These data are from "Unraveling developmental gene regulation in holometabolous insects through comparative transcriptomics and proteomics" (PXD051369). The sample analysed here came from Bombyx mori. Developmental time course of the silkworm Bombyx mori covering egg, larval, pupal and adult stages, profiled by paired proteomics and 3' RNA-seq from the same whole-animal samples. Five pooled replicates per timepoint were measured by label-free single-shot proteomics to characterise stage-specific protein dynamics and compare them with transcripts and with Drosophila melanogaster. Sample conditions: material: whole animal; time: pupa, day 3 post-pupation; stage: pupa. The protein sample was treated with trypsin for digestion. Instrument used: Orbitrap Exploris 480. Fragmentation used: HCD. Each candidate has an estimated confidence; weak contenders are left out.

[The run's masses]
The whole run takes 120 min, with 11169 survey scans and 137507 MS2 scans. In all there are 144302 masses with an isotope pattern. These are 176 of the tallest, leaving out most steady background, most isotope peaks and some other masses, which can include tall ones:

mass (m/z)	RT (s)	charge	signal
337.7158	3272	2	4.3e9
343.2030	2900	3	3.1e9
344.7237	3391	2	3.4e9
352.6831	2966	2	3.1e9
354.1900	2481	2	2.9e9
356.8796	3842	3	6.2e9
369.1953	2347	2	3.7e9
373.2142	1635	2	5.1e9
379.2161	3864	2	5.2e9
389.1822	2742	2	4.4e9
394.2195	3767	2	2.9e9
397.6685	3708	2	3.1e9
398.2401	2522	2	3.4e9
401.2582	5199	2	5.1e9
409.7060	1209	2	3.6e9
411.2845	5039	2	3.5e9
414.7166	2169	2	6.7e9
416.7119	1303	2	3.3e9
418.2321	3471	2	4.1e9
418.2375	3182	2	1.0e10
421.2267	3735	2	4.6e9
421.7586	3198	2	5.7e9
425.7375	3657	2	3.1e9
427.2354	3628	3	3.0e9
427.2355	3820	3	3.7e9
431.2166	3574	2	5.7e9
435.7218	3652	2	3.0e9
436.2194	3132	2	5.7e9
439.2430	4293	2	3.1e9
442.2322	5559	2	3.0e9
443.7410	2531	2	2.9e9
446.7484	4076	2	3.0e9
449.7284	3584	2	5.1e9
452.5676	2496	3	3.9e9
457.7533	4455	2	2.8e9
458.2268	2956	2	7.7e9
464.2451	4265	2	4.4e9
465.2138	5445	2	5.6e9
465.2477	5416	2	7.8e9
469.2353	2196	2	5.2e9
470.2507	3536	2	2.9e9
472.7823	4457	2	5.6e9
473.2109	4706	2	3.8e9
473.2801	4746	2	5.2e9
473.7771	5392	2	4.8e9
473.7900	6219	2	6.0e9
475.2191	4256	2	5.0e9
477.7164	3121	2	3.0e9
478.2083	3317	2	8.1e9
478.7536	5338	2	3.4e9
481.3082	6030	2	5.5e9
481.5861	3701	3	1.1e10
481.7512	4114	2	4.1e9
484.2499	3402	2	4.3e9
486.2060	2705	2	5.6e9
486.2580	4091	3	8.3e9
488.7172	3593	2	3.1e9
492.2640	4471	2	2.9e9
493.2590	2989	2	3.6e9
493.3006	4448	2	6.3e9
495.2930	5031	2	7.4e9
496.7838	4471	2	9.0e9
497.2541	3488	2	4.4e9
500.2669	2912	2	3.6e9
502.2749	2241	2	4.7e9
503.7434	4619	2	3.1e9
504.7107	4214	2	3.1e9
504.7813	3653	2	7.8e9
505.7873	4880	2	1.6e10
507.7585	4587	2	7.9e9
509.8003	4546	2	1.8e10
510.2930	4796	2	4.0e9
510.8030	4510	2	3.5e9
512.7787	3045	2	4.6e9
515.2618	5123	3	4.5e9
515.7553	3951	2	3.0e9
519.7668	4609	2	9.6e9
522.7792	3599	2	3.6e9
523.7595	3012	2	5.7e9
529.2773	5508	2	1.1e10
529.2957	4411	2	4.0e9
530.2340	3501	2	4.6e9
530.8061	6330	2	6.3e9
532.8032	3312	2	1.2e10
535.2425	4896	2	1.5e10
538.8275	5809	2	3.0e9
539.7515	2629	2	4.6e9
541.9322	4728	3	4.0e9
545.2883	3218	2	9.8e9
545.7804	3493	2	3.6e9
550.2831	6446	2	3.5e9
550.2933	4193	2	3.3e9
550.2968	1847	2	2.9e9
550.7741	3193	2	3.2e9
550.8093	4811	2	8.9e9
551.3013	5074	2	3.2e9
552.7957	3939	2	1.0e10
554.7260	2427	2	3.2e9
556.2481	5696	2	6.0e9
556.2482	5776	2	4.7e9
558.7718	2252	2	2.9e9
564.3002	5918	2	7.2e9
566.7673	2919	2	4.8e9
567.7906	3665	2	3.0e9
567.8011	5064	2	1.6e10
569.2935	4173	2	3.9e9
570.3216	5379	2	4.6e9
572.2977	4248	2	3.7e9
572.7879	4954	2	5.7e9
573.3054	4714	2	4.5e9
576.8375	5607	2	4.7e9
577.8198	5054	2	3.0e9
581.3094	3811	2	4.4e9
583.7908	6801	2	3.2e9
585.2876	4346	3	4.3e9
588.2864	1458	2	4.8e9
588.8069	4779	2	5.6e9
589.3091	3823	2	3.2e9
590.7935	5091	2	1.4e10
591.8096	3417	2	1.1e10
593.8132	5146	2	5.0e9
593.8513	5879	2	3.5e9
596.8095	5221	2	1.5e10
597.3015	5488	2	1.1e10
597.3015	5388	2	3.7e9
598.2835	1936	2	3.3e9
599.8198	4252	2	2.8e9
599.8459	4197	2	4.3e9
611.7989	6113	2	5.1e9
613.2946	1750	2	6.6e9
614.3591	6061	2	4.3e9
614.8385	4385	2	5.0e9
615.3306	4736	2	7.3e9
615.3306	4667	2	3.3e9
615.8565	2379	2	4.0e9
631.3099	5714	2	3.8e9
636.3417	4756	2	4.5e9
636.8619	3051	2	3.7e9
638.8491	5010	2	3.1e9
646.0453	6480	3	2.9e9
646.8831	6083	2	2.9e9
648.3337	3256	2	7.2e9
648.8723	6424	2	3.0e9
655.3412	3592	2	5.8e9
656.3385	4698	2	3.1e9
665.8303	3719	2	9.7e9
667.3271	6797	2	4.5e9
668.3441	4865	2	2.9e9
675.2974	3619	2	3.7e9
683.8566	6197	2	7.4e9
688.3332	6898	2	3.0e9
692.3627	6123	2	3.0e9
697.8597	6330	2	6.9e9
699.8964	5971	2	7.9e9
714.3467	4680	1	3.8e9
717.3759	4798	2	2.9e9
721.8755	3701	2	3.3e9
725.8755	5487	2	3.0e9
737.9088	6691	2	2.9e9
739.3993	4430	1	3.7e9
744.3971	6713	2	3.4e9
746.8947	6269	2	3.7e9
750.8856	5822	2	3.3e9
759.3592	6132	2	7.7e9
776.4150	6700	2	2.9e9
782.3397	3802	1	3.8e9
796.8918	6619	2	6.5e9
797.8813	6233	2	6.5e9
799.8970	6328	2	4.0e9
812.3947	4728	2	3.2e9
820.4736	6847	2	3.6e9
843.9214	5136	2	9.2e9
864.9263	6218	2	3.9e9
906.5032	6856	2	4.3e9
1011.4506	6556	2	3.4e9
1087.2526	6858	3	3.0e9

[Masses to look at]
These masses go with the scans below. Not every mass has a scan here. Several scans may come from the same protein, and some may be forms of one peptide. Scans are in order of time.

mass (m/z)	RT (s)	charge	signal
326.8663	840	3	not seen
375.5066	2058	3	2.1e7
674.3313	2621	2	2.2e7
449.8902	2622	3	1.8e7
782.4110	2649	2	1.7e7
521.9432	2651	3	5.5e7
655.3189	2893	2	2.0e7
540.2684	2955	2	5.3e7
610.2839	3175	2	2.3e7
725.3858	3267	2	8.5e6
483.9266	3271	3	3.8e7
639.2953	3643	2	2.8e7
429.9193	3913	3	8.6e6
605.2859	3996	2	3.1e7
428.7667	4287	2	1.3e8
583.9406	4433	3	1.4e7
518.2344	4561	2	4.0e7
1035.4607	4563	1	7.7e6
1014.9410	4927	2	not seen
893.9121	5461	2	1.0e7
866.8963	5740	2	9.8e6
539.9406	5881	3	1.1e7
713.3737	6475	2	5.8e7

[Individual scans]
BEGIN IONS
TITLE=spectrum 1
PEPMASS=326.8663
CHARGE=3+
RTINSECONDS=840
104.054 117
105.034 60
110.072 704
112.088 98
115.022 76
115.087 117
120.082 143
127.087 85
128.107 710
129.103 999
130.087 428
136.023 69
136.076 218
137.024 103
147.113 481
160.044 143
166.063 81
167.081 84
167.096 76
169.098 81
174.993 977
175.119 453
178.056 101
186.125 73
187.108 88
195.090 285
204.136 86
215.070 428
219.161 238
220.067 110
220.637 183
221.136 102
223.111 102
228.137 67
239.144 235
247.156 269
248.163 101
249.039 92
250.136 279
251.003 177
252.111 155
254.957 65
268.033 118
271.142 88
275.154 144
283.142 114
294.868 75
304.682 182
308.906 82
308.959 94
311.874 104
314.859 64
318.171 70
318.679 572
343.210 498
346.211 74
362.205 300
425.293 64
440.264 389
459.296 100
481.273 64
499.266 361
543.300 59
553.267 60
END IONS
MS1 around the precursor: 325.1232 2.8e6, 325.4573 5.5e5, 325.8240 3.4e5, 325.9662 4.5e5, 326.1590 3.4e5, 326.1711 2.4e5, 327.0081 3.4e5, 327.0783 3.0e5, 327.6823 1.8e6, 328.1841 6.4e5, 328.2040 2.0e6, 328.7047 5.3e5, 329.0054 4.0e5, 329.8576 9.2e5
Ions assigned: 175.119 [y1], 343.210 [y3], 440.264 [y4], 220.637 [y4^2], 129.103 [b2^2], 425.293 [b4], 112.088 [immonium R-NH3], 221.136 [y4^2 M+1]
Possible sequences:
1. KKPANPPAR (prob. 60%)
Protein: Chitin-binding type-2 domain-containing protein (A0A8R2ARX6), if the peptide is right

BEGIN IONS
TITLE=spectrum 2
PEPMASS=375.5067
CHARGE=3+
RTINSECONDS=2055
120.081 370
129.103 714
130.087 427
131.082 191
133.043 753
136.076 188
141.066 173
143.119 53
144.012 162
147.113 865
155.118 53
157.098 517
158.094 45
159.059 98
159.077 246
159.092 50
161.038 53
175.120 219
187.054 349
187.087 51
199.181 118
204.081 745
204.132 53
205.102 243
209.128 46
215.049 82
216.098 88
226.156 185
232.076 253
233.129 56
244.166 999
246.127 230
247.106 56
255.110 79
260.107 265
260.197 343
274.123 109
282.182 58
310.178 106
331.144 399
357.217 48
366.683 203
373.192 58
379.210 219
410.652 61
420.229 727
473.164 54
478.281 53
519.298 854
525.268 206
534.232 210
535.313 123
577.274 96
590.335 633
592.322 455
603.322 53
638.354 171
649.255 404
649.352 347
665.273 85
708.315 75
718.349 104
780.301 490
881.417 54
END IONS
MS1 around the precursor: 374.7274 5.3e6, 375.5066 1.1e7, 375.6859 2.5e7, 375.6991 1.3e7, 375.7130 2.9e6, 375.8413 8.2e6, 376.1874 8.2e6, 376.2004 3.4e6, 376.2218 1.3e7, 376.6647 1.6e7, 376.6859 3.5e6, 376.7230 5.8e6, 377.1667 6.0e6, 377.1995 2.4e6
Ions assigned: -
Possible sequences: none found

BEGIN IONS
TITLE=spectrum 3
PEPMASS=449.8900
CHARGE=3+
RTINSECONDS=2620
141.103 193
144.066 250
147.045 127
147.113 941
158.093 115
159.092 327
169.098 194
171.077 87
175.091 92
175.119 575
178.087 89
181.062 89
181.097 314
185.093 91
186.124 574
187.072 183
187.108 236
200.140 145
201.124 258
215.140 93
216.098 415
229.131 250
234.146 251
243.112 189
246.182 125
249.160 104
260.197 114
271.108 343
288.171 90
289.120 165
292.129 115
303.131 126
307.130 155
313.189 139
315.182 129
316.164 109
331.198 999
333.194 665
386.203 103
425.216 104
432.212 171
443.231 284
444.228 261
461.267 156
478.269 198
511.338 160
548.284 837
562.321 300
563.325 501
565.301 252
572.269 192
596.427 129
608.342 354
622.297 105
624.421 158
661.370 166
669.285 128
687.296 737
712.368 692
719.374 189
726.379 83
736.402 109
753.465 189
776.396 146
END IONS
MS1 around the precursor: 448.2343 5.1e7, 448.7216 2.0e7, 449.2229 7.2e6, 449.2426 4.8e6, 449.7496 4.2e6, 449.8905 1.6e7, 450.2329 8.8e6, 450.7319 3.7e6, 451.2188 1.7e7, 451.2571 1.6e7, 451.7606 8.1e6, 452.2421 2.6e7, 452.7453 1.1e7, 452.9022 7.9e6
Ions assigned: 147.113 [y1], 333.194 [y2], 548.284 [y4], 661.370 [y5], 776.396 [y6], 200.140 [b2], 386.203 [b4], 572.269 [b6], 687.296 [b7], 315.182 [y2-H2O], 316.164 [y2-NH3], 444.228 [y3-NH3], 185.093 [b4-NH3^2], 425.216 [b5-H2O], 669.285 [b7-H2O], 159.092 [immonium W]
Possible sequences:
1. KAGEGEDLSQWK (prob. 99%)
Protein: Vasa intronic protein (101741313, H9JB09)

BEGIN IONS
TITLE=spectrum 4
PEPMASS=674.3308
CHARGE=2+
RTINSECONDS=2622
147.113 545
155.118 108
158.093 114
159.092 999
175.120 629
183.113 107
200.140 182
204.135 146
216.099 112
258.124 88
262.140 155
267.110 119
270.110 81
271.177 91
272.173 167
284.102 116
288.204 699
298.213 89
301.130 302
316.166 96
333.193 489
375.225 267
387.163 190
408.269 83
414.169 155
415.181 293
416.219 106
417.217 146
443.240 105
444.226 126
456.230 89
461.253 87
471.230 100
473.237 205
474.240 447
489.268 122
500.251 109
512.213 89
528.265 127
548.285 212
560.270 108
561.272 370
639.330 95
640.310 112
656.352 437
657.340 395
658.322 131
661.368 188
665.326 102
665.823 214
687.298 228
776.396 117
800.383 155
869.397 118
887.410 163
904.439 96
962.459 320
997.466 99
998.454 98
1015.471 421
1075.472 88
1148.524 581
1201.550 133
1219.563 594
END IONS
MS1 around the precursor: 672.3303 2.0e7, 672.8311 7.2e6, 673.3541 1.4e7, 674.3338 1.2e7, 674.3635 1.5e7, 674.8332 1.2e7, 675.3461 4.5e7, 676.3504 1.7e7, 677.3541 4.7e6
The same neutral mass as scan 3, at another charge and at about the same time. Recurring here: scan 3's b2, b7, y1, y2, y4, y5 and y6.
Ions assigned: 147.113 [y1], 333.193 [y2], 461.253 [y3], 548.285 [y4], 661.368 [y5], 776.396 [y6], 962.459 [y8], 1148.524 [y10], 1219.563 [y11], 200.140 [b2], 687.298 [b7], 800.383 [b8], 887.410 [b9], 1015.471 [b10], 1201.550 [b11], 316.166 [y2-NH3], 443.240 [y3-H2O], 444.226 [y3-NH3], 183.113 [b2-NH3], 869.397 [b9-H2O], 997.466 [b10-H2O], 998.454 [b10-NH3], 665.326 [prec-H2O^2], 665.823 [prec-NH3^2], 216.099 [int(SQ)], 415.181 [int(GEDL)], 159.092 [immonium W]
Possible sequences:
1. KAGEGEDLSQWK (prob. 99%)
Protein: Vasa intronic protein (101741313, H9JB09)

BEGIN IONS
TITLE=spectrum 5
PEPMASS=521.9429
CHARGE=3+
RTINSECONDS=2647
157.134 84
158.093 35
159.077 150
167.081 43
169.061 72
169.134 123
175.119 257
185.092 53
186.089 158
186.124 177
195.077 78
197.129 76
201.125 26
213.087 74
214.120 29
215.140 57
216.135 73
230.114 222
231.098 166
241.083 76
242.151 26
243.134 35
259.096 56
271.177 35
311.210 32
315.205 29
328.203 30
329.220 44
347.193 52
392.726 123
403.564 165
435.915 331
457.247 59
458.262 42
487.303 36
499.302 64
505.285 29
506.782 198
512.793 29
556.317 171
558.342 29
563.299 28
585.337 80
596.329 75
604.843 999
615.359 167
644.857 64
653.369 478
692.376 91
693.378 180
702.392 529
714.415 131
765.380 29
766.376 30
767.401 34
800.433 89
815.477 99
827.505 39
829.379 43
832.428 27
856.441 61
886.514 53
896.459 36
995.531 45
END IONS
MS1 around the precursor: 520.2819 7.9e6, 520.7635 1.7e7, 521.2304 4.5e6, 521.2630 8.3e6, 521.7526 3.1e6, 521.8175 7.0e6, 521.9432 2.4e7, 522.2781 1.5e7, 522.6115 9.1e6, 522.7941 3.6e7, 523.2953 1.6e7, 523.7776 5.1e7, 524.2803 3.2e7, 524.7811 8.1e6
Ions assigned: 175.119 [y1], 499.302 [y4], 328.203 [y5^2], 392.726 [y6^2], 457.247 [y7^2], 506.782 [y8^2], 556.317 [y9^2], 604.843 [y10^2], 403.564 [y10^3], 653.369 [y11^2], 435.915 [y11^3], 259.096 [b2], 158.093 [y1-NH3], 896.459 [y7-NH3], 995.531 [y8-NH3], 596.329 [y10-NH3^2], 644.857 [y11-NH3^2], 241.083 [b2-H2O], 231.098 [a2], 169.134 [int(PV-CO)], 197.129 [int(PV)]
Possible sequences:
1. EEPPVVEERPVQR (prob. 99%)
Protein: Vasa intronic protein (101741313, H9JB09)

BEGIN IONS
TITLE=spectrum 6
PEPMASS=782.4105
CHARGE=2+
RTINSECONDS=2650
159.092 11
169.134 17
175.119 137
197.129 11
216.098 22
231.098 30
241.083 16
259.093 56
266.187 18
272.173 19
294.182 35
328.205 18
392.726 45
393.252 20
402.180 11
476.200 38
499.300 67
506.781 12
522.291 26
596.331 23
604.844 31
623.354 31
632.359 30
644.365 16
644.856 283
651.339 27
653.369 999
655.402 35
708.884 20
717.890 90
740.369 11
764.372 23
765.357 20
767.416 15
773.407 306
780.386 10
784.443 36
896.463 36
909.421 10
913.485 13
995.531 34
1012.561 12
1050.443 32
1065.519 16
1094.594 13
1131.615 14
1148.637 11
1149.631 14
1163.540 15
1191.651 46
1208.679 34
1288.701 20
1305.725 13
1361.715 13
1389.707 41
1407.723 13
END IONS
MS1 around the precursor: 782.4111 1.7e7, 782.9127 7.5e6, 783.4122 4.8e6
Same neutral mass as scan 5, in a different charge state and at about the same time. Shared peaks include scan 5's b2, y1, y4, y6^2, y8^2, y10^2 and y11^2.
Ions assigned: 175.119 [y1], 499.300 [y4], 655.402 [y5], 784.443 [y6], 392.726 [y6^2], 913.485 [y7], 1012.561 [y8], 506.781 [y8^2], 1208.679 [y10], 604.844 [y10^2], 1305.725 [y11], 653.369 [y11^2], 717.890 [y12^2], 259.093 [b2], 651.339 [b6], 780.386 [b7], 909.421 [b8], 1065.519 [b9], 1389.707 [b12], 767.416 [y6-NH3], 896.463 [y7-NH3], 995.531 [y8-NH3], 1094.594 [y9-NH3], 1191.651 [y10-NH3], 596.331 [y10-NH3^2], 1288.701 [y11-NH3], 644.365 [y11-H2O^2], 644.856 [y11-NH3^2], 708.884 [y12-H2O^2], 241.083 [b2-H2O], 231.098 [a2], 1361.715 [a12], 773.407 [prec-H2O^2], 169.134 [int(PV-CO)], 197.129 [int(PV)], 294.182 [int(PPV)], 393.252 [int(PPVV)], 522.291 [int(PPVVE)]
Possible sequences:
1. EEPPVVEERPVQR (prob. 99%)
Protein: Vasa intronic protein (101741313, H9JB09)

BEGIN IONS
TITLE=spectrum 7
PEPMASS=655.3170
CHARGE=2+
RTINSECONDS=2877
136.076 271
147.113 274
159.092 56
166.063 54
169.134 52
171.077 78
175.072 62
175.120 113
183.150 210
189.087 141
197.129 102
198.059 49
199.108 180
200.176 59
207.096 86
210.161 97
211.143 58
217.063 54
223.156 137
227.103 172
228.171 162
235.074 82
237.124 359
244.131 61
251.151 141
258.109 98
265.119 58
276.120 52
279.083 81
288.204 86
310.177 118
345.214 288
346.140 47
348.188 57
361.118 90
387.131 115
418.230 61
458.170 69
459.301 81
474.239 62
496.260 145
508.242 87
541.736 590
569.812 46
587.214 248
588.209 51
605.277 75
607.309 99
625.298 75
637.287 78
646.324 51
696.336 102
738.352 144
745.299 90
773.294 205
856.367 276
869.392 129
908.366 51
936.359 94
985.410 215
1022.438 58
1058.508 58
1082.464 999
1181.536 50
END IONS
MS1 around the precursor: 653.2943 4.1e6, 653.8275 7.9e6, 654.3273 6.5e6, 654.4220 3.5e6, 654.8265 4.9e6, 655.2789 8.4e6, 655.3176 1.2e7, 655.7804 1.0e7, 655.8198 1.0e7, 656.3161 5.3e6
Ions assigned: 147.113 [y1], 310.177 [y2], 496.260 [y3], 625.298 [y4], 696.336 [y5], 856.367 [y6], 985.410 [y7], 1082.464 [y8], 541.736 [y8^2], 1181.536 [y9], 228.171 [b2], 210.161 [b2-H2O], 211.143 [b2-NH3], 200.176 [a2], 169.134 [int(VP-CO)], 197.129 [int(VP)], 199.108 [int(PE-CO)], 227.103 [int(PE)], 361.118 [int(EC[Carbamidomethyl]A)], 387.131 [int(PEC[Carbamidomethyl])], 458.170 [int(PEC[Carbamidomethyl]A)], 587.214 [int(PEC[Carbamidomethyl]AE)], 773.294 [int(PEC[Carbamidomethyl]AEW)], 136.076 [immonium Y], 159.092 [immonium W]
Possible sequences:
1. KVPEC[Carbamidomethyl]AEWYK (prob. 99%)
Protein: Chitin-binding type-2 domain-containing protein (A0A8R2ARX6)

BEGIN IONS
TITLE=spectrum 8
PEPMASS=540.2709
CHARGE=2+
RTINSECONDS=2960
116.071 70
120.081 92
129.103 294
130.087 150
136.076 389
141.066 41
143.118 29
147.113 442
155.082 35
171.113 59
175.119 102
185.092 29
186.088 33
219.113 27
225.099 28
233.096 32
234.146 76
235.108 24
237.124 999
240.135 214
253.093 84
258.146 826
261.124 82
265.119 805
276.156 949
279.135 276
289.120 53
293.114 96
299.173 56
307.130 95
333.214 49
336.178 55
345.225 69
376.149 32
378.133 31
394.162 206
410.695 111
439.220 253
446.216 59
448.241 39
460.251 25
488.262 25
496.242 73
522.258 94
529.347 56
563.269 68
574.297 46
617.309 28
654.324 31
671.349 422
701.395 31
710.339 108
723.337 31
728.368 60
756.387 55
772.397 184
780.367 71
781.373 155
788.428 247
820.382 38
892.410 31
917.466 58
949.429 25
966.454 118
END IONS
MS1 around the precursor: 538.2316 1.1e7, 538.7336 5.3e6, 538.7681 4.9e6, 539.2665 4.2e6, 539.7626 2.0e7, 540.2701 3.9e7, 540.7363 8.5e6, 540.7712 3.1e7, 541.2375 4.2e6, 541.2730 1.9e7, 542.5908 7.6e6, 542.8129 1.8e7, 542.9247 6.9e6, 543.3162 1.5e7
Ions assigned: 147.113 [y1], 234.146 [y2], 333.214 [y3], 448.241 [y4], 563.269 [y5], 710.339 [y6], 781.373 [y7], 966.454 [y9], 171.113 [b2], 299.173 [b3], 129.103 [y1-H2O], 130.087 [y1-NH3], 892.410 [y8-NH3], 446.216 [y8-H2O^2], 949.429 [y9-NH3], 143.118 [a2], 120.081 [immonium F]
Possible sequences:
1. LGQAFDDVSK (prob. 99%)
Protein: Chitin-binding type-2 domain-containing protein (A0A8R2ARX6)

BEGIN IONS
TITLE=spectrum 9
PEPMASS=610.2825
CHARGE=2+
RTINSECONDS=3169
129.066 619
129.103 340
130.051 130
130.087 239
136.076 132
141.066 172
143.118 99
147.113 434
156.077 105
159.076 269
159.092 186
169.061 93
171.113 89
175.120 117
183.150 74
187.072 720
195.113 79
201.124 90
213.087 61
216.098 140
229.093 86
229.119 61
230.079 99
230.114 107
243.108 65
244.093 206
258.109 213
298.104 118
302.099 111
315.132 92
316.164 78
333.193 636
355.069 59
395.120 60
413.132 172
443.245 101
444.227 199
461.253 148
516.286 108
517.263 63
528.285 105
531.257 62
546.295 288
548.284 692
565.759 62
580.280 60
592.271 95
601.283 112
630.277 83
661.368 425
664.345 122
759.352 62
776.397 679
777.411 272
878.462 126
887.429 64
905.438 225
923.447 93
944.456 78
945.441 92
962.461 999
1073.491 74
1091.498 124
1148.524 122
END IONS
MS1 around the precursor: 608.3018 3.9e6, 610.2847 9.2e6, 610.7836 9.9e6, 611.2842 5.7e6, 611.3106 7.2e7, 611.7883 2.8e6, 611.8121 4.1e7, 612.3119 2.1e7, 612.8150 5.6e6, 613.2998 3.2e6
Against scan 4, the neutral mass is about 128.10 Da lighter. Shared peaks include scan 4's y1, y2, y3, y4, y5, y6, y8 and y10.
Ions assigned: 147.113 [y1], 333.193 [y2], 461.253 [y3], 548.284 [y4], 661.368 [y5], 776.397 [y6], 905.438 [y7], 962.461 [y8], 1091.498 [y9], 1148.524 [y10], 129.066 [b2], 258.109 [b3], 315.132 [b4], 129.103 [y1-H2O], 130.087 [y1-NH3], 316.164 [y2-NH3], 443.245 [y3-H2O], 444.227 [y3-NH3], 531.257 [y4-NH3], 887.429 [y7-H2O], 944.456 [y8-H2O], 945.441 [y8-NH3], 1073.491 [y9-H2O], 565.759 [y10-H2O^2], 230.114 [a3], 601.283 [prec-H2O^2], 159.076 [int(GE-CO)], 169.061 [int(GE-H2O)], 187.072 [int(GE)], 201.124 [int(LS)], 216.098 [int(SQ)], 229.119 [int(DL)], 244.093 [int(GEG)], 302.099 [int(GED)], 159.092 [immonium W]
Possible sequences:
1. AGEGEDLSQWK (prob. 99%)
Protein: Vasa intronic protein (101741313, H9JB09)

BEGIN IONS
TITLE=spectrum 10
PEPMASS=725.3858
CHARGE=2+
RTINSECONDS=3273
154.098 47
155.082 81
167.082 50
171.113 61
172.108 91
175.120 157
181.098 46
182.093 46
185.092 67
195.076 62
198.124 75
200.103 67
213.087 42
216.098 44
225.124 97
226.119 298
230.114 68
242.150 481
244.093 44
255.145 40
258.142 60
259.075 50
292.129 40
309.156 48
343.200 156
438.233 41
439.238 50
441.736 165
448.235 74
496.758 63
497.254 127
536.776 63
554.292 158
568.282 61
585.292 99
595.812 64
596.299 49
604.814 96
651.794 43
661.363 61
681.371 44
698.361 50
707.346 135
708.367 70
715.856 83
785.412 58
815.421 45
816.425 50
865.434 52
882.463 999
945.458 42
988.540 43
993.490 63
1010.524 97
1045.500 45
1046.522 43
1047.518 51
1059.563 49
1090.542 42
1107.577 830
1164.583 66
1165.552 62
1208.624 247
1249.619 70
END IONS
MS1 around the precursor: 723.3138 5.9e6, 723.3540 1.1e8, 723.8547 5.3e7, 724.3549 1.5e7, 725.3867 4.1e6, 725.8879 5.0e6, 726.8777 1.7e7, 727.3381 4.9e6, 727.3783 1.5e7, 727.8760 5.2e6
Ions assigned: 175.120 [y1], 448.235 [y3], 585.292 [y4], 785.412 [y6], 882.463 [y7], 441.736 [y7^2], 1010.524 [y8], 1107.577 [y9], 554.292 [y9^2], 1208.624 [y10], 604.814 [y10^2], 242.150 [b2], 343.200 [b3], 865.434 [y7-NH3], 993.490 [y8-NH3], 496.758 [y8-H2O^2], 497.254 [y8-NH3^2], 1090.542 [y9-NH3], 595.812 [y10-H2O^2], 596.299 [y10-NH3^2], 225.124 [b2-NH3], 167.082 [int(PS-H2O)], 185.092 [int(PS)], 198.124 [int(PQ-CO)], 226.119 [int(PQ)], 230.114 [int(QT)]
Possible sequences:
1. LQTPQPSLHC[Carbamidomethyl]IR (prob. 99%)
Protein: Chitin-binding type-2 domain-containing protein (A0A8R2ARX6)

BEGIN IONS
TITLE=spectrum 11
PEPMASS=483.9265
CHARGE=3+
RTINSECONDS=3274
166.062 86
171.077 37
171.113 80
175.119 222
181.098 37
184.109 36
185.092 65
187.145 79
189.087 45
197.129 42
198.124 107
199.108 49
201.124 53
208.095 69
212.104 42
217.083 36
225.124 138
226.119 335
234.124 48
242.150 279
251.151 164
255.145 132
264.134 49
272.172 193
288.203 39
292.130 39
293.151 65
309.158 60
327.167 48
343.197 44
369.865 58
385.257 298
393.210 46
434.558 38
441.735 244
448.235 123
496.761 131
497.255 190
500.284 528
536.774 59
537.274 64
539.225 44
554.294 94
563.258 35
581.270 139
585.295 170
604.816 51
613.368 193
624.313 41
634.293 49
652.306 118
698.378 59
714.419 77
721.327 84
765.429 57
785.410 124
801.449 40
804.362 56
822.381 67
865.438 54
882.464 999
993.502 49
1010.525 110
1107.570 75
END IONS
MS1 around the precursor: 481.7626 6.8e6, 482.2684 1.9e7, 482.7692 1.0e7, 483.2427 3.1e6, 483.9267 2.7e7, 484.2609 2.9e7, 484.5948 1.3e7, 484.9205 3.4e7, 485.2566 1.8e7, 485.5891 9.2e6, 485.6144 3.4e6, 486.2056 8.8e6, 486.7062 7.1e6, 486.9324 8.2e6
Same neutral mass as scan 10, in a different charge state and at about the same time. Recurring here: scan 10's y4, y6, y7, y7^2, y8, y9, y9^2 and y10^2.
Ions assigned: 175.119 [y1], 288.203 [y2], 448.235 [y3], 585.295 [y4], 293.151 [y4^2], 698.378 [y5], 785.410 [y6], 393.210 [y6^2], 882.464 [y7], 441.735 [y7^2], 1010.525 [y8], 1107.570 [y9], 554.294 [y9^2], 369.865 [y9^3], 604.816 [y10^2], 242.150 [b2], 343.197 [b3], 865.438 [y7-NH3], 993.502 [y8-NH3], 496.761 [y8-H2O^2], 497.255 [y8-NH3^2], 225.124 [b2-NH3], 171.113 [int(TP-CO)], 181.098 [int(TP-H2O)], 185.092 [int(PS)], 198.124 [int(PQ-CO)], 199.108 [int(TP)], 201.124 [int(SL)], 226.119 [int(PQ)], 309.158 [int(QTP-H2O)], 327.167 [int(QTP)]
Possible sequences:
1. LQTPQPSLHC[Carbamidomethyl]IR (prob. 99%)
Protein: Chitin-binding type-2 domain-containing protein (A0A8R2ARX6)
Probable co-eluting peptide: IHTDGGASTLDIPR (3+), giving 251.151 [b2], 272.172 [y2], 385.257 [y3], 500.284 [y4], 581.270 [b6], 613.368 [y5], 652.306 [b7], 714.419 [y6], 801.449 [y7]

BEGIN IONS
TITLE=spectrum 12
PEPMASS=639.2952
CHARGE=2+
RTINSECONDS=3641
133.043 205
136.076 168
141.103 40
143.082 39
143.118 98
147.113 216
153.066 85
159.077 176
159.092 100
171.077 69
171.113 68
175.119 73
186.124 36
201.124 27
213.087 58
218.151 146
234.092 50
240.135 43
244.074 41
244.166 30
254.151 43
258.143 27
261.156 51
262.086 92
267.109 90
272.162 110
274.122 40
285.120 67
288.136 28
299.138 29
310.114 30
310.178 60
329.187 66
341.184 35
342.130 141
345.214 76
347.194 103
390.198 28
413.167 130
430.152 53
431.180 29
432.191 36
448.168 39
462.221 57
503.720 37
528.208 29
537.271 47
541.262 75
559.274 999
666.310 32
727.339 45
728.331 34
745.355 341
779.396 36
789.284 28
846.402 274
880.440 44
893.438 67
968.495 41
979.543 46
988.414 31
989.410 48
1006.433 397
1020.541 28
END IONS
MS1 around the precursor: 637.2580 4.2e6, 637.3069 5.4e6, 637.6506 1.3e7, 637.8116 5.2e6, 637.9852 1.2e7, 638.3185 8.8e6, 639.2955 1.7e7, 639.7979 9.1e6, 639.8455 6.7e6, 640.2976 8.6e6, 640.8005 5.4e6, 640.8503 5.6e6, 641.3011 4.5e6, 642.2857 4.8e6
Ions assigned: 147.113 [y1], 218.151 [y2], 347.194 [y3], 462.221 [y4], 559.274 [y5], 745.355 [y6], 846.402 [y7], 1006.433 [y8], 503.720 [y8^2], 159.077 [b2], 272.162 [b3], 432.191 [b4], 201.124 [y2-NH3], 329.187 [y3-H2O], 541.262 [y5-H2O], 727.339 [y6-H2O], 728.331 [y6-NH3], 988.414 [y8-H2O], 989.410 [y8-NH3], 254.151 [b3-H2O], 244.166 [a3], 143.118 [int(GI-CO)], 171.113 [int(GI)], 213.087 [int(PD)], 234.092 [int(C[Carbamidomethyl]T-CO)], 244.074 [int(C[Carbamidomethyl]T-H2O)], 262.086 [int(C[Carbamidomethyl]T)], 274.122 [int(IC[Carbamidomethyl])], 288.136 [int(TW)], 342.130 [int(PDE)], 413.167 [int(PDEA)], 430.152 [int(C[Carbamidomethyl]TW-H2O)], 448.168 [int(C[Carbamidomethyl]TW)], 528.208 [int(WPDE)], 133.043 [immonium C(cam)], 159.092 [immonium W]
Possible sequences:
1. TGIC[Carbamidomethyl]TWPDEAK (prob. 99%)
Protein: Chitin-binding type-2 domain-containing protein (A0A8R2ARX6)

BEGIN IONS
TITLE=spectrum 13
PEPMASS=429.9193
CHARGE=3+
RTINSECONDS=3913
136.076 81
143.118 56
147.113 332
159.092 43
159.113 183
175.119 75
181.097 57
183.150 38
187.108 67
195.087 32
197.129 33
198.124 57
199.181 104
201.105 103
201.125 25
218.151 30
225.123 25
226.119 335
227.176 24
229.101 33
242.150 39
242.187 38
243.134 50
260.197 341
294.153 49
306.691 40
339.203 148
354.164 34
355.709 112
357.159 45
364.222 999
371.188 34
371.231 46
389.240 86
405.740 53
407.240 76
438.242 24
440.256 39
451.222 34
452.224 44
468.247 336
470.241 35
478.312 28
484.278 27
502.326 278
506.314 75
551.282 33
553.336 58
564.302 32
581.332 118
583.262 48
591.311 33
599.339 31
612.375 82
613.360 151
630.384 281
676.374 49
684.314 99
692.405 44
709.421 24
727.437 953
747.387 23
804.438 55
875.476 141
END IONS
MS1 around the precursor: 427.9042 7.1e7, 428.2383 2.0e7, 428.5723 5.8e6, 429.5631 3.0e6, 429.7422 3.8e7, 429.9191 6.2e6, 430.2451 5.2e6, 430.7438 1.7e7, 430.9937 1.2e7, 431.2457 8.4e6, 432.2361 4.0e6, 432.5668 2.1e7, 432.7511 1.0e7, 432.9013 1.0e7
Ions assigned: 147.113 [y1], 187.108 [y3^2], 676.374 [y5], 804.438 [y6], 875.476 [y7], 438.242 [y7^2], 227.176 [b2], 612.375 [b6], 199.181 [a2]
Possible sequences:
1. ILSVAQFRPEK (prob. 90%)
Protein: GDP-Man:Man(3)GlcNAc(2)-PP-Dol alpha-1,2-mannosyltransferase (A0A8R2R1Q8)

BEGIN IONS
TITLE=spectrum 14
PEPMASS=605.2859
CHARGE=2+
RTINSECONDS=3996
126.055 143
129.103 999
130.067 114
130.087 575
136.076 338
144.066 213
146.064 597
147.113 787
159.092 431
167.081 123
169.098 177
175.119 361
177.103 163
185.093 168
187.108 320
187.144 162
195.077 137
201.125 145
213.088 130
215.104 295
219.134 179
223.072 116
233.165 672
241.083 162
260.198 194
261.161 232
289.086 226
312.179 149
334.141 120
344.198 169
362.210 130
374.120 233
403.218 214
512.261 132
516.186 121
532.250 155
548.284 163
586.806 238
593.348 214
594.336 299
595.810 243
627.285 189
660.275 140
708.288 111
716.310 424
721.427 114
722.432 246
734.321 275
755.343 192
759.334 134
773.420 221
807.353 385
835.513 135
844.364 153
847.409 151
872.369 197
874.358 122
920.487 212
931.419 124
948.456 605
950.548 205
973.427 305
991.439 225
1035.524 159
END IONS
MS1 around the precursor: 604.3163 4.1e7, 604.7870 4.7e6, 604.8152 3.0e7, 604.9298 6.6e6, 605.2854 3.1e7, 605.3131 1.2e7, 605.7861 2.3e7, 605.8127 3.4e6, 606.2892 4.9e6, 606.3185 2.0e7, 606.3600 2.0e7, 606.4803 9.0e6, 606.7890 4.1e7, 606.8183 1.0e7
Ions assigned: 219.134 [y2], 403.218 [y4], 215.104 [b2], 660.275 [b6], 807.353 [b7], 991.439 [b9], 201.125 [y2-H2O], 973.427 [b9-H2O], 187.108 [a2]
Possible sequences:
1. VDDSKDFPSLS (prob. 90%)
Protein: Vasa intronic protein (101741313, H9JB09)

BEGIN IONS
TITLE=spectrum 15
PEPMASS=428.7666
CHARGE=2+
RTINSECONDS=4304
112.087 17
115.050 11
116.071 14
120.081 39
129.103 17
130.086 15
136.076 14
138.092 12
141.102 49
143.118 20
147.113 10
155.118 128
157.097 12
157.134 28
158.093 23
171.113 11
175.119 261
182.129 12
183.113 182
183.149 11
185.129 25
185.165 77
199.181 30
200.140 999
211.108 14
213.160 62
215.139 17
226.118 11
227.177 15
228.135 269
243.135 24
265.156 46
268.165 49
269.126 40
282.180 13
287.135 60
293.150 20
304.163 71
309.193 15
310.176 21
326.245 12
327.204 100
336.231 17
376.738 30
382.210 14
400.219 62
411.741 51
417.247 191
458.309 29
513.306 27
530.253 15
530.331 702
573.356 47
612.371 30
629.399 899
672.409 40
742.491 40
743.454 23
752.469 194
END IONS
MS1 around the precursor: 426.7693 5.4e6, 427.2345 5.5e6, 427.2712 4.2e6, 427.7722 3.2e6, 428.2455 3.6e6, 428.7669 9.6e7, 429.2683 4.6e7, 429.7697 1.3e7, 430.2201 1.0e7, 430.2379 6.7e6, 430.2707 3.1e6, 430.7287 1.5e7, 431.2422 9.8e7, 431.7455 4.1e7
Ions assigned: 175.119 [y1], 304.163 [y2], 417.247 [y3], 530.331 [y4], 629.399 [y5], 742.491 [y6], 228.135 [b2], 327.204 [b3], 158.093 [y1-NH3], 287.135 [y2-NH3], 400.219 [y3-NH3], 513.306 [y4-NH3], 612.371 [y5-NH3], 211.108 [b2-NH3], 309.193 [b3-H2O], 310.176 [b3-NH3], 200.140 [a2], 185.165 [int(LV-CO)], 199.181 [int(LL-CO)], 213.160 [int(LV)], 215.139 [int(LE-CO)], 227.177 [int(LL)], 243.135 [int(LE)], 326.245 [int(LVL)], 112.087 [immonium R-NH3]
Possible sequences:
1. NLVLLER (prob. 99%)
Protein: Vasa intronic protein (101741313, H9JB09)

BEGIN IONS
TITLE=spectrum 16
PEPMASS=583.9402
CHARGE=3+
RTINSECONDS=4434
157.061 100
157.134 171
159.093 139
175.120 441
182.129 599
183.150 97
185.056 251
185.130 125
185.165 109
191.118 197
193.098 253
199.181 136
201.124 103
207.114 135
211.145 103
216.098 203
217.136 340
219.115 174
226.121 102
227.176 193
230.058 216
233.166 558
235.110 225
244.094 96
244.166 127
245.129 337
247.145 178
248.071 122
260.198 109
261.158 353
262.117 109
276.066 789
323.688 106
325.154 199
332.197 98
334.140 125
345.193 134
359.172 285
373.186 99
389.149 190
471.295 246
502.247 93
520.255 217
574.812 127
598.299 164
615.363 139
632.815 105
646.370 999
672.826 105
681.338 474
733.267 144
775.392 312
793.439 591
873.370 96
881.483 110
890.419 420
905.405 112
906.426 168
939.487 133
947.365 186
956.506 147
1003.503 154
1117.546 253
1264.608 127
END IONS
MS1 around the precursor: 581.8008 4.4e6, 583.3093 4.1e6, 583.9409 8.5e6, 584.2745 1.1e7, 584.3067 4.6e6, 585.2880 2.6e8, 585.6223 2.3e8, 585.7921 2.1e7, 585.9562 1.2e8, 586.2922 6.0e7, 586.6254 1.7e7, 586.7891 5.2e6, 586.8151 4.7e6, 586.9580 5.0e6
Ions assigned: 244.166 [y2], 615.363 [y5], 775.392 [y6], 890.419 [y7], 1003.503 [y8], 1117.546 [y9], 1264.608 [y10], 632.815 [y10^2], 681.338 [y11^2], 276.066 [b2], 389.149 [b3], 672.826 [y11-NH3^2], 248.071 [a2], 359.172 [int(PFN)]
Possible sequences:
1. C[Carbamidomethyl]DLPFNLDC[Carbamidomethyl]SQRPK (prob. 99%)
Protein: Chitin-binding type-2 domain-containing protein (A0A8R2ARX6)

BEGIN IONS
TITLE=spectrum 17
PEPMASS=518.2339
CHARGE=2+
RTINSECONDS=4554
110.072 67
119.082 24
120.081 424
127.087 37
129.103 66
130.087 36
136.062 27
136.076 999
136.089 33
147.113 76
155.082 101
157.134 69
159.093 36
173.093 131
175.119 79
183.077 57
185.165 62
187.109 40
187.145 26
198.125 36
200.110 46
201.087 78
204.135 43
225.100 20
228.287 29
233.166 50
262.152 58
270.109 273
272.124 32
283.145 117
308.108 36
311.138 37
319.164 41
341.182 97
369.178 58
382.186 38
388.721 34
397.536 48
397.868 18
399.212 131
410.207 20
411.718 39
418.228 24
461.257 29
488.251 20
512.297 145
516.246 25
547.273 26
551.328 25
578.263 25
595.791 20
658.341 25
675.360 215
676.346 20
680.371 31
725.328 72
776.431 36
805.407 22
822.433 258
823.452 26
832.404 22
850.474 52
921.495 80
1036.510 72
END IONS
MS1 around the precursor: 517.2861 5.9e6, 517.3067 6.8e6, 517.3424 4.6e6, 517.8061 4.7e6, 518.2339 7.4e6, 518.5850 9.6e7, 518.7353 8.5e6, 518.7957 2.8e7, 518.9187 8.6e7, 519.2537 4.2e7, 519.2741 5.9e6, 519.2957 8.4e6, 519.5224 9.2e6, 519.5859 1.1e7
Ions assigned: 147.113 [y1], 204.135 [y2], 319.164 [y3], 418.228 [y4], 578.263 [y5], 725.328 [y6], 311.138 [b2], 129.103 [y1-H2O], 130.087 [y1-NH3], 187.109 [y2-NH3], 283.145 [a2], 272.124 [int(VDG)], 120.081 [immonium F], 136.076 [immonium Y]
Possible sequences:
1. FYFC[Carbamidomethyl]VDGK (prob. 99%)
Protein: Chitin-binding type-2 domain-containing protein (A0A8R2ARX6)

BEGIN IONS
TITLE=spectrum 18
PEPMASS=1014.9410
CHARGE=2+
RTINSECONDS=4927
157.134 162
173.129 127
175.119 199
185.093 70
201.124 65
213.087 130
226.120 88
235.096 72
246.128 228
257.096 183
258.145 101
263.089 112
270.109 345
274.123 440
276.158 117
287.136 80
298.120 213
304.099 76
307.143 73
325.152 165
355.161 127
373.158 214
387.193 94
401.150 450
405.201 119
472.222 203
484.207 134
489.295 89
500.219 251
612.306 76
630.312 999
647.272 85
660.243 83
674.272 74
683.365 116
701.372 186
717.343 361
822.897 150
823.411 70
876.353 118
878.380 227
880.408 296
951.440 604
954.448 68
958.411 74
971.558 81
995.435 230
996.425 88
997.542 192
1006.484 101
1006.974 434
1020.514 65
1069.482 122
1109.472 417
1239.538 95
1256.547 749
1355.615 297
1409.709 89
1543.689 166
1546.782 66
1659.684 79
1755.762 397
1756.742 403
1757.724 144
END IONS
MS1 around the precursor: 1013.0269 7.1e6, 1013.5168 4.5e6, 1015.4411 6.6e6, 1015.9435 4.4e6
Ions assigned: 276.158 [y2], 405.201 [y3], 630.312 [y5], 717.343 [y6], 880.408 [y7], 995.435 [y8], 1109.472 [y9], 1256.547 [y10], 1355.615 [y11], 1543.689 [y13], 1755.762 [y15], 878.380 [y15^2], 274.123 [b2], 674.272 [b6], 258.145 [y2-H2O], 387.193 [y3-H2O], 612.306 [y5-H2O], 246.128 [a2], 185.093 [int(SP)], 213.087 [int(PD)], 226.120 [int(PQ)], 270.109 [int(PDG)], 304.099 [int(DGM)], 355.161 [int(PQE)], 401.150 [int(PDGM)], 484.207 [int(PQEE)], 500.219 [int(PDGMV)]
Possible sequences:
1. LC[Carbamidomethyl]PDGMVFNDYSPQEEK (prob. 99%)
Protein: Chitin-binding type-2 domain-containing protein (A0A8R2ARX6)

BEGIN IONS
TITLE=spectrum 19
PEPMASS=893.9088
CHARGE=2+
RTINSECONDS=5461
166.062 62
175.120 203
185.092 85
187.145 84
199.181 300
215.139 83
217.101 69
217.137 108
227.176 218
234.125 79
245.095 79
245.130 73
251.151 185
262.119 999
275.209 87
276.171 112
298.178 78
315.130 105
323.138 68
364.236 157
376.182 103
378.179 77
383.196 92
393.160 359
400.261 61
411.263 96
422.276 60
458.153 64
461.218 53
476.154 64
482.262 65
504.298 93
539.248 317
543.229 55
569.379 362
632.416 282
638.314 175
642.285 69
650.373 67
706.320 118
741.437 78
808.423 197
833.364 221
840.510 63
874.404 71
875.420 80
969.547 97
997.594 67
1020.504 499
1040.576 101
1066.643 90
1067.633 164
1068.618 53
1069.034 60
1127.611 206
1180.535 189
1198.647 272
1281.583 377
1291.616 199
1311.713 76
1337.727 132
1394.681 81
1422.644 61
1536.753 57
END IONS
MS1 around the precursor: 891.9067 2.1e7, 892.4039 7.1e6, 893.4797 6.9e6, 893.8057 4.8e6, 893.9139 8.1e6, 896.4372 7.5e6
Ions assigned: 376.182 [y3], 539.248 [y4], 638.314 [y5], 808.423 [y7], 1020.504 [y9], 1180.535 [y10], 1281.583 [y11], 262.119 [b2], 393.160 [b3], 245.095 [b2-NH3], 234.125 [a2], 383.196 [int(PDGL)], 482.262 [int(PDGLV)]
Possible sequences:
1. FNMITC[Carbamidomethyl]PDGLVYNDK (prob. 99%)
Protein: Chitin-binding type-2 domain-containing protein (A0A8R2ARX6)
Probable co-eluting peptide: SGDDTIASAEVGDPLALR (2+), giving 175.120 [y1], 569.379 [y5], 1040.576 [y10], 1127.611 [y11], 1198.647 [y12]

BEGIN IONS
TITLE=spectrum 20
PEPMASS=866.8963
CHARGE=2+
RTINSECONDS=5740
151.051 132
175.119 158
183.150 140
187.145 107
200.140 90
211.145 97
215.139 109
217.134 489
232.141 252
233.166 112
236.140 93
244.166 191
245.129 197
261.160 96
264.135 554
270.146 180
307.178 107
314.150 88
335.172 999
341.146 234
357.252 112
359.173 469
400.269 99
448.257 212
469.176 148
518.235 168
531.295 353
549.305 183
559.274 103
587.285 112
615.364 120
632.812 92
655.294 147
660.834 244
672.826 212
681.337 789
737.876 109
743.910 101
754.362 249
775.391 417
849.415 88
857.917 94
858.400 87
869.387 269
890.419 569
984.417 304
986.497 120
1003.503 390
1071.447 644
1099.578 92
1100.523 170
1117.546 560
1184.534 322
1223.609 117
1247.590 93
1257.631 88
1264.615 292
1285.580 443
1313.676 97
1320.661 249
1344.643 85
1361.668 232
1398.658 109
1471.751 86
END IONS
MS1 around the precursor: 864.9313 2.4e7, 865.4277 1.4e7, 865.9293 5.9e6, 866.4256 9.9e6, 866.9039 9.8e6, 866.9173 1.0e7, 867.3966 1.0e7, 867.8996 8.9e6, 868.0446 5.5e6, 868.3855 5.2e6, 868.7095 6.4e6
Against scan 16, this peptide measures about 17.02 Da lighter. Recurring here: scan 16's y5, y6, y7, y8, y9, y10, y10^2 and y11^2.
Ions assigned: 244.166 [y2], 400.269 [y3], 615.364 [y5], 775.391 [y6], 890.419 [y7], 1003.503 [y8], 1117.546 [y9], 559.274 [y9^2], 1264.615 [y10], 632.812 [y10^2], 1361.668 [y11], 681.337 [y11^2], 737.876 [y12^2], 469.176 [b4], 1100.523 [y9-NH3], 1247.590 [y10-NH3], 1344.643 [y11-NH3], 672.826 [y11-NH3^2], 359.173 [int(PFN)], 587.285 [int(PFNLD)]
Possible sequences:
1. C[Pyro-carbamidomethyl]DLPFNLDC[Carbamidomethyl]SQRPK (prob. 75%)
Protein: Chitin-binding type-2 domain-containing protein (A0A8R2ARX6), if the peptide is right

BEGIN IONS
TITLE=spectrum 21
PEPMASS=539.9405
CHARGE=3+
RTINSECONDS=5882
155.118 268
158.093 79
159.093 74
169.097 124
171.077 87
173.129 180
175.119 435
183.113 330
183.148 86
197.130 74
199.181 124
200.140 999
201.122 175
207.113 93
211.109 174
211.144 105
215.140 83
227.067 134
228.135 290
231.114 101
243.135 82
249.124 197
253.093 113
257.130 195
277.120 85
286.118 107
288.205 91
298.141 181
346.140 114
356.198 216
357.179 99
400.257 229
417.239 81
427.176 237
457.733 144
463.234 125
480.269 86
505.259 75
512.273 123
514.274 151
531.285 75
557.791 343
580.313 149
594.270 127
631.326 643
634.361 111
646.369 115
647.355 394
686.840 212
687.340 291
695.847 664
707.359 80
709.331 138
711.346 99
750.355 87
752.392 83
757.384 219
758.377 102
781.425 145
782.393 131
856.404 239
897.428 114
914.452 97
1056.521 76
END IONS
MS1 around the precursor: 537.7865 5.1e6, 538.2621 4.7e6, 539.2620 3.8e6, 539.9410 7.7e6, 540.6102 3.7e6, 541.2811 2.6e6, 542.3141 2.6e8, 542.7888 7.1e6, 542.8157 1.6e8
Ions assigned: 175.119 [y1], 288.205 [y2], 417.239 [y3], 580.313 [y4], 711.346 [y5], 782.393 [y6], 512.273 [y8^2], 253.093 [b2], 463.234 [b4], 594.270 [b5], 707.359 [b6], 158.093 [y1-NH3]
Possible sequences:
1. DHPLMLQAMYELR selected as M+1 (prob. 90%)
Protein: GDP-Man:Man(3)GlcNAc(2)-PP-Dol alpha-1,2-mannosyltransferase (A0A8R2R1Q8)

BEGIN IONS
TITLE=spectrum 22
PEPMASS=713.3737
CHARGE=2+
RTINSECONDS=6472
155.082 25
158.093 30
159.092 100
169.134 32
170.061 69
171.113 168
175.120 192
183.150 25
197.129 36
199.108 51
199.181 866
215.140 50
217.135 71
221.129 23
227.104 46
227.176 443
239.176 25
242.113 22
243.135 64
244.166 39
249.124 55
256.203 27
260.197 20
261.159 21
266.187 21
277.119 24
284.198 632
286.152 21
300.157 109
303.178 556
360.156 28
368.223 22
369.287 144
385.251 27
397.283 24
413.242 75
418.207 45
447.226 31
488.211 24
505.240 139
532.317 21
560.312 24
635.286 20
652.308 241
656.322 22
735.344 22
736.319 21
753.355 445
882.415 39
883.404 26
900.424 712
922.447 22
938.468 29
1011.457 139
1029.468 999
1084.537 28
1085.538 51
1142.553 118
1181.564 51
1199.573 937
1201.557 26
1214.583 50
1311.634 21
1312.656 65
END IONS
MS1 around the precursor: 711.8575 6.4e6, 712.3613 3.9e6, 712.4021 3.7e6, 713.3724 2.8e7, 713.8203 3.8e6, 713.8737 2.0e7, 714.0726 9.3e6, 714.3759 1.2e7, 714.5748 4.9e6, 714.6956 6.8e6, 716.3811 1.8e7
Ions assigned: 175.120 [y1], 303.178 [y3], 418.207 [y4], 505.240 [y5], 652.308 [y6], 753.355 [y7], 900.424 [y8], 1029.468 [y9], 1142.553 [y10], 1199.573 [y11], 1312.656 [y12], 227.176 [b2], 284.198 [b3], 397.283 [b4], 158.093 [y1-NH3], 286.152 [y3-NH3], 488.211 [y5-NH3], 635.286 [y6-NH3], 735.344 [y7-H2O], 882.415 [y8-H2O], 883.404 [y8-NH3], 1011.457 [y9-H2O], 1181.564 [y11-H2O], 266.187 [b3-H2O], 199.181 [a2], 256.203 [a3], 369.287 [a4], 171.113 [int(LG)], 215.140 [int(IE-CO)], 221.129 [int(FT-CO)], 243.135 [int(IE)], 249.124 [int(FT)], 277.119 [int(EF)], 300.157 [int(GIE)], 413.242 [int(LGIE)], 447.226 [int(GIEF)]
Possible sequences:
1. LLGIEFTFSDGAR (prob. 99%)
Protein: Vasa intronic protein (101741313, H9JB09)

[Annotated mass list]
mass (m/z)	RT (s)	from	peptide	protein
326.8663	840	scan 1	KKPANPPAR (uncertain)	Chitin-binding type-2 domain-containing protein (A0A8R2ARX6), if the peptide is right
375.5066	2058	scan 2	unassigned	-
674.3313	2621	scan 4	KAGEGEDLSQWK	Vasa intronic protein (H9JB09)
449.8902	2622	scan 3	KAGEGEDLSQWK	Vasa intronic protein (H9JB09)
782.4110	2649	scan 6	EEPPVVEERPVQR	Vasa intronic protein (H9JB09)
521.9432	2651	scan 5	EEPPVVEERPVQR	Vasa intronic protein (H9JB09)
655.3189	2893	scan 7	KVPEC[Carbamidomethyl]AEWYK	Chitin-binding type-2 domain-containing protein (A0A8R2ARX6)
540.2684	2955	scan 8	LGQAFDDVSK	Chitin-binding type-2 domain-containing protein (A0A8R2ARX6)
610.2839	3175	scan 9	AGEGEDLSQWK	Vasa intronic protein (H9JB09)
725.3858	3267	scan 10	LQTPQPSLHC[Carbamidomethyl]IR	Chitin-binding type-2 domain-containing protein (A0A8R2ARX6)
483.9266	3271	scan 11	LQTPQPSLHC[Carbamidomethyl]IR	Chitin-binding type-2 domain-containing protein (A0A8R2ARX6)
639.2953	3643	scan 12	TGIC[Carbamidomethyl]TWPDEAK	Chitin-binding type-2 domain-containing protein (A0A8R2ARX6)
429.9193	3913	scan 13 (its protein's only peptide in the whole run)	ILSVAQFRPEK	GDP-Man:Man(3)GlcNAc(2)-PP-Dol alpha-1,2-mannosyltransferase (A0A8R2R1Q8) (rests on one peptide)
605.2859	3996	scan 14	VDDSKDFPSLS	Vasa intronic protein (H9JB09)
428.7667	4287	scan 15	NLVLLER	Vasa intronic protein (H9JB09)
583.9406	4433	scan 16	C[Carbamidomethyl]DLPFNLDC[Carbamidomethyl]SQRPK	Chitin-binding type-2 domain-containing protein (A0A8R2ARX6)
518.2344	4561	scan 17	FYFC[Carbamidomethyl]VDGK	Chitin-binding type-2 domain-containing protein (A0A8R2ARX6)
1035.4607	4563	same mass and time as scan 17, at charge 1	FYFC[Carbamidomethyl]VDGK	Chitin-binding type-2 domain-containing protein (A0A8R2ARX6)
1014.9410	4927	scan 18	LC[Carbamidomethyl]PDGMVFNDYSPQEEK	Chitin-binding type-2 domain-containing protein (A0A8R2ARX6)
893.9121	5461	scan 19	FNMITC[Carbamidomethyl]PDGLVYNDK	Chitin-binding type-2 domain-containing protein (A0A8R2ARX6)
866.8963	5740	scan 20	C[Pyro-carbamidomethyl]DLPFNLDC[Carbamidomethyl]SQRPK (uncertain)	Chitin-binding type-2 domain-containing protein (A0A8R2ARX6), if the peptide is right
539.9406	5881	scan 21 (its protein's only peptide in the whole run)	DHPLMLQAMYELR selected as M+1	GDP-Man:Man(3)GlcNAc(2)-PP-Dol alpha-1,2-mannosyltransferase (A0A8R2R1Q8) (rests on one peptide)
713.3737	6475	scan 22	LLGIEFTFSDGAR	Vasa intronic protein (H9JB09)

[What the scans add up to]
- Scans 3, 4, 5, 6, 9, 14, 15 and 22: 6 peptides of Vasa intronic protein (101741313, H9JB09). These scans cover residues 276-294, 325-337, 359-371 and 379-389 of its 389 residues.
- Scans 7, 8, 10, 11, 12, 16, 17, 18 and 19: 8 peptides of Chitin-binding type-2 domain-containing protein (A0A8R2ARX6). These scans cover residues 77-119, 135-168, 221-230 and 237-246 of its 290 residues. Scans 1 and 20 may belong here too.
- Scans 13 and 21: 2 peptides of GDP-Man:Man(3)GlcNAc(2)-PP-Dol alpha-1,2-mannosyltransferase (A0A8R2R1Q8). These scans cover residues 293-316 of its 481 residues.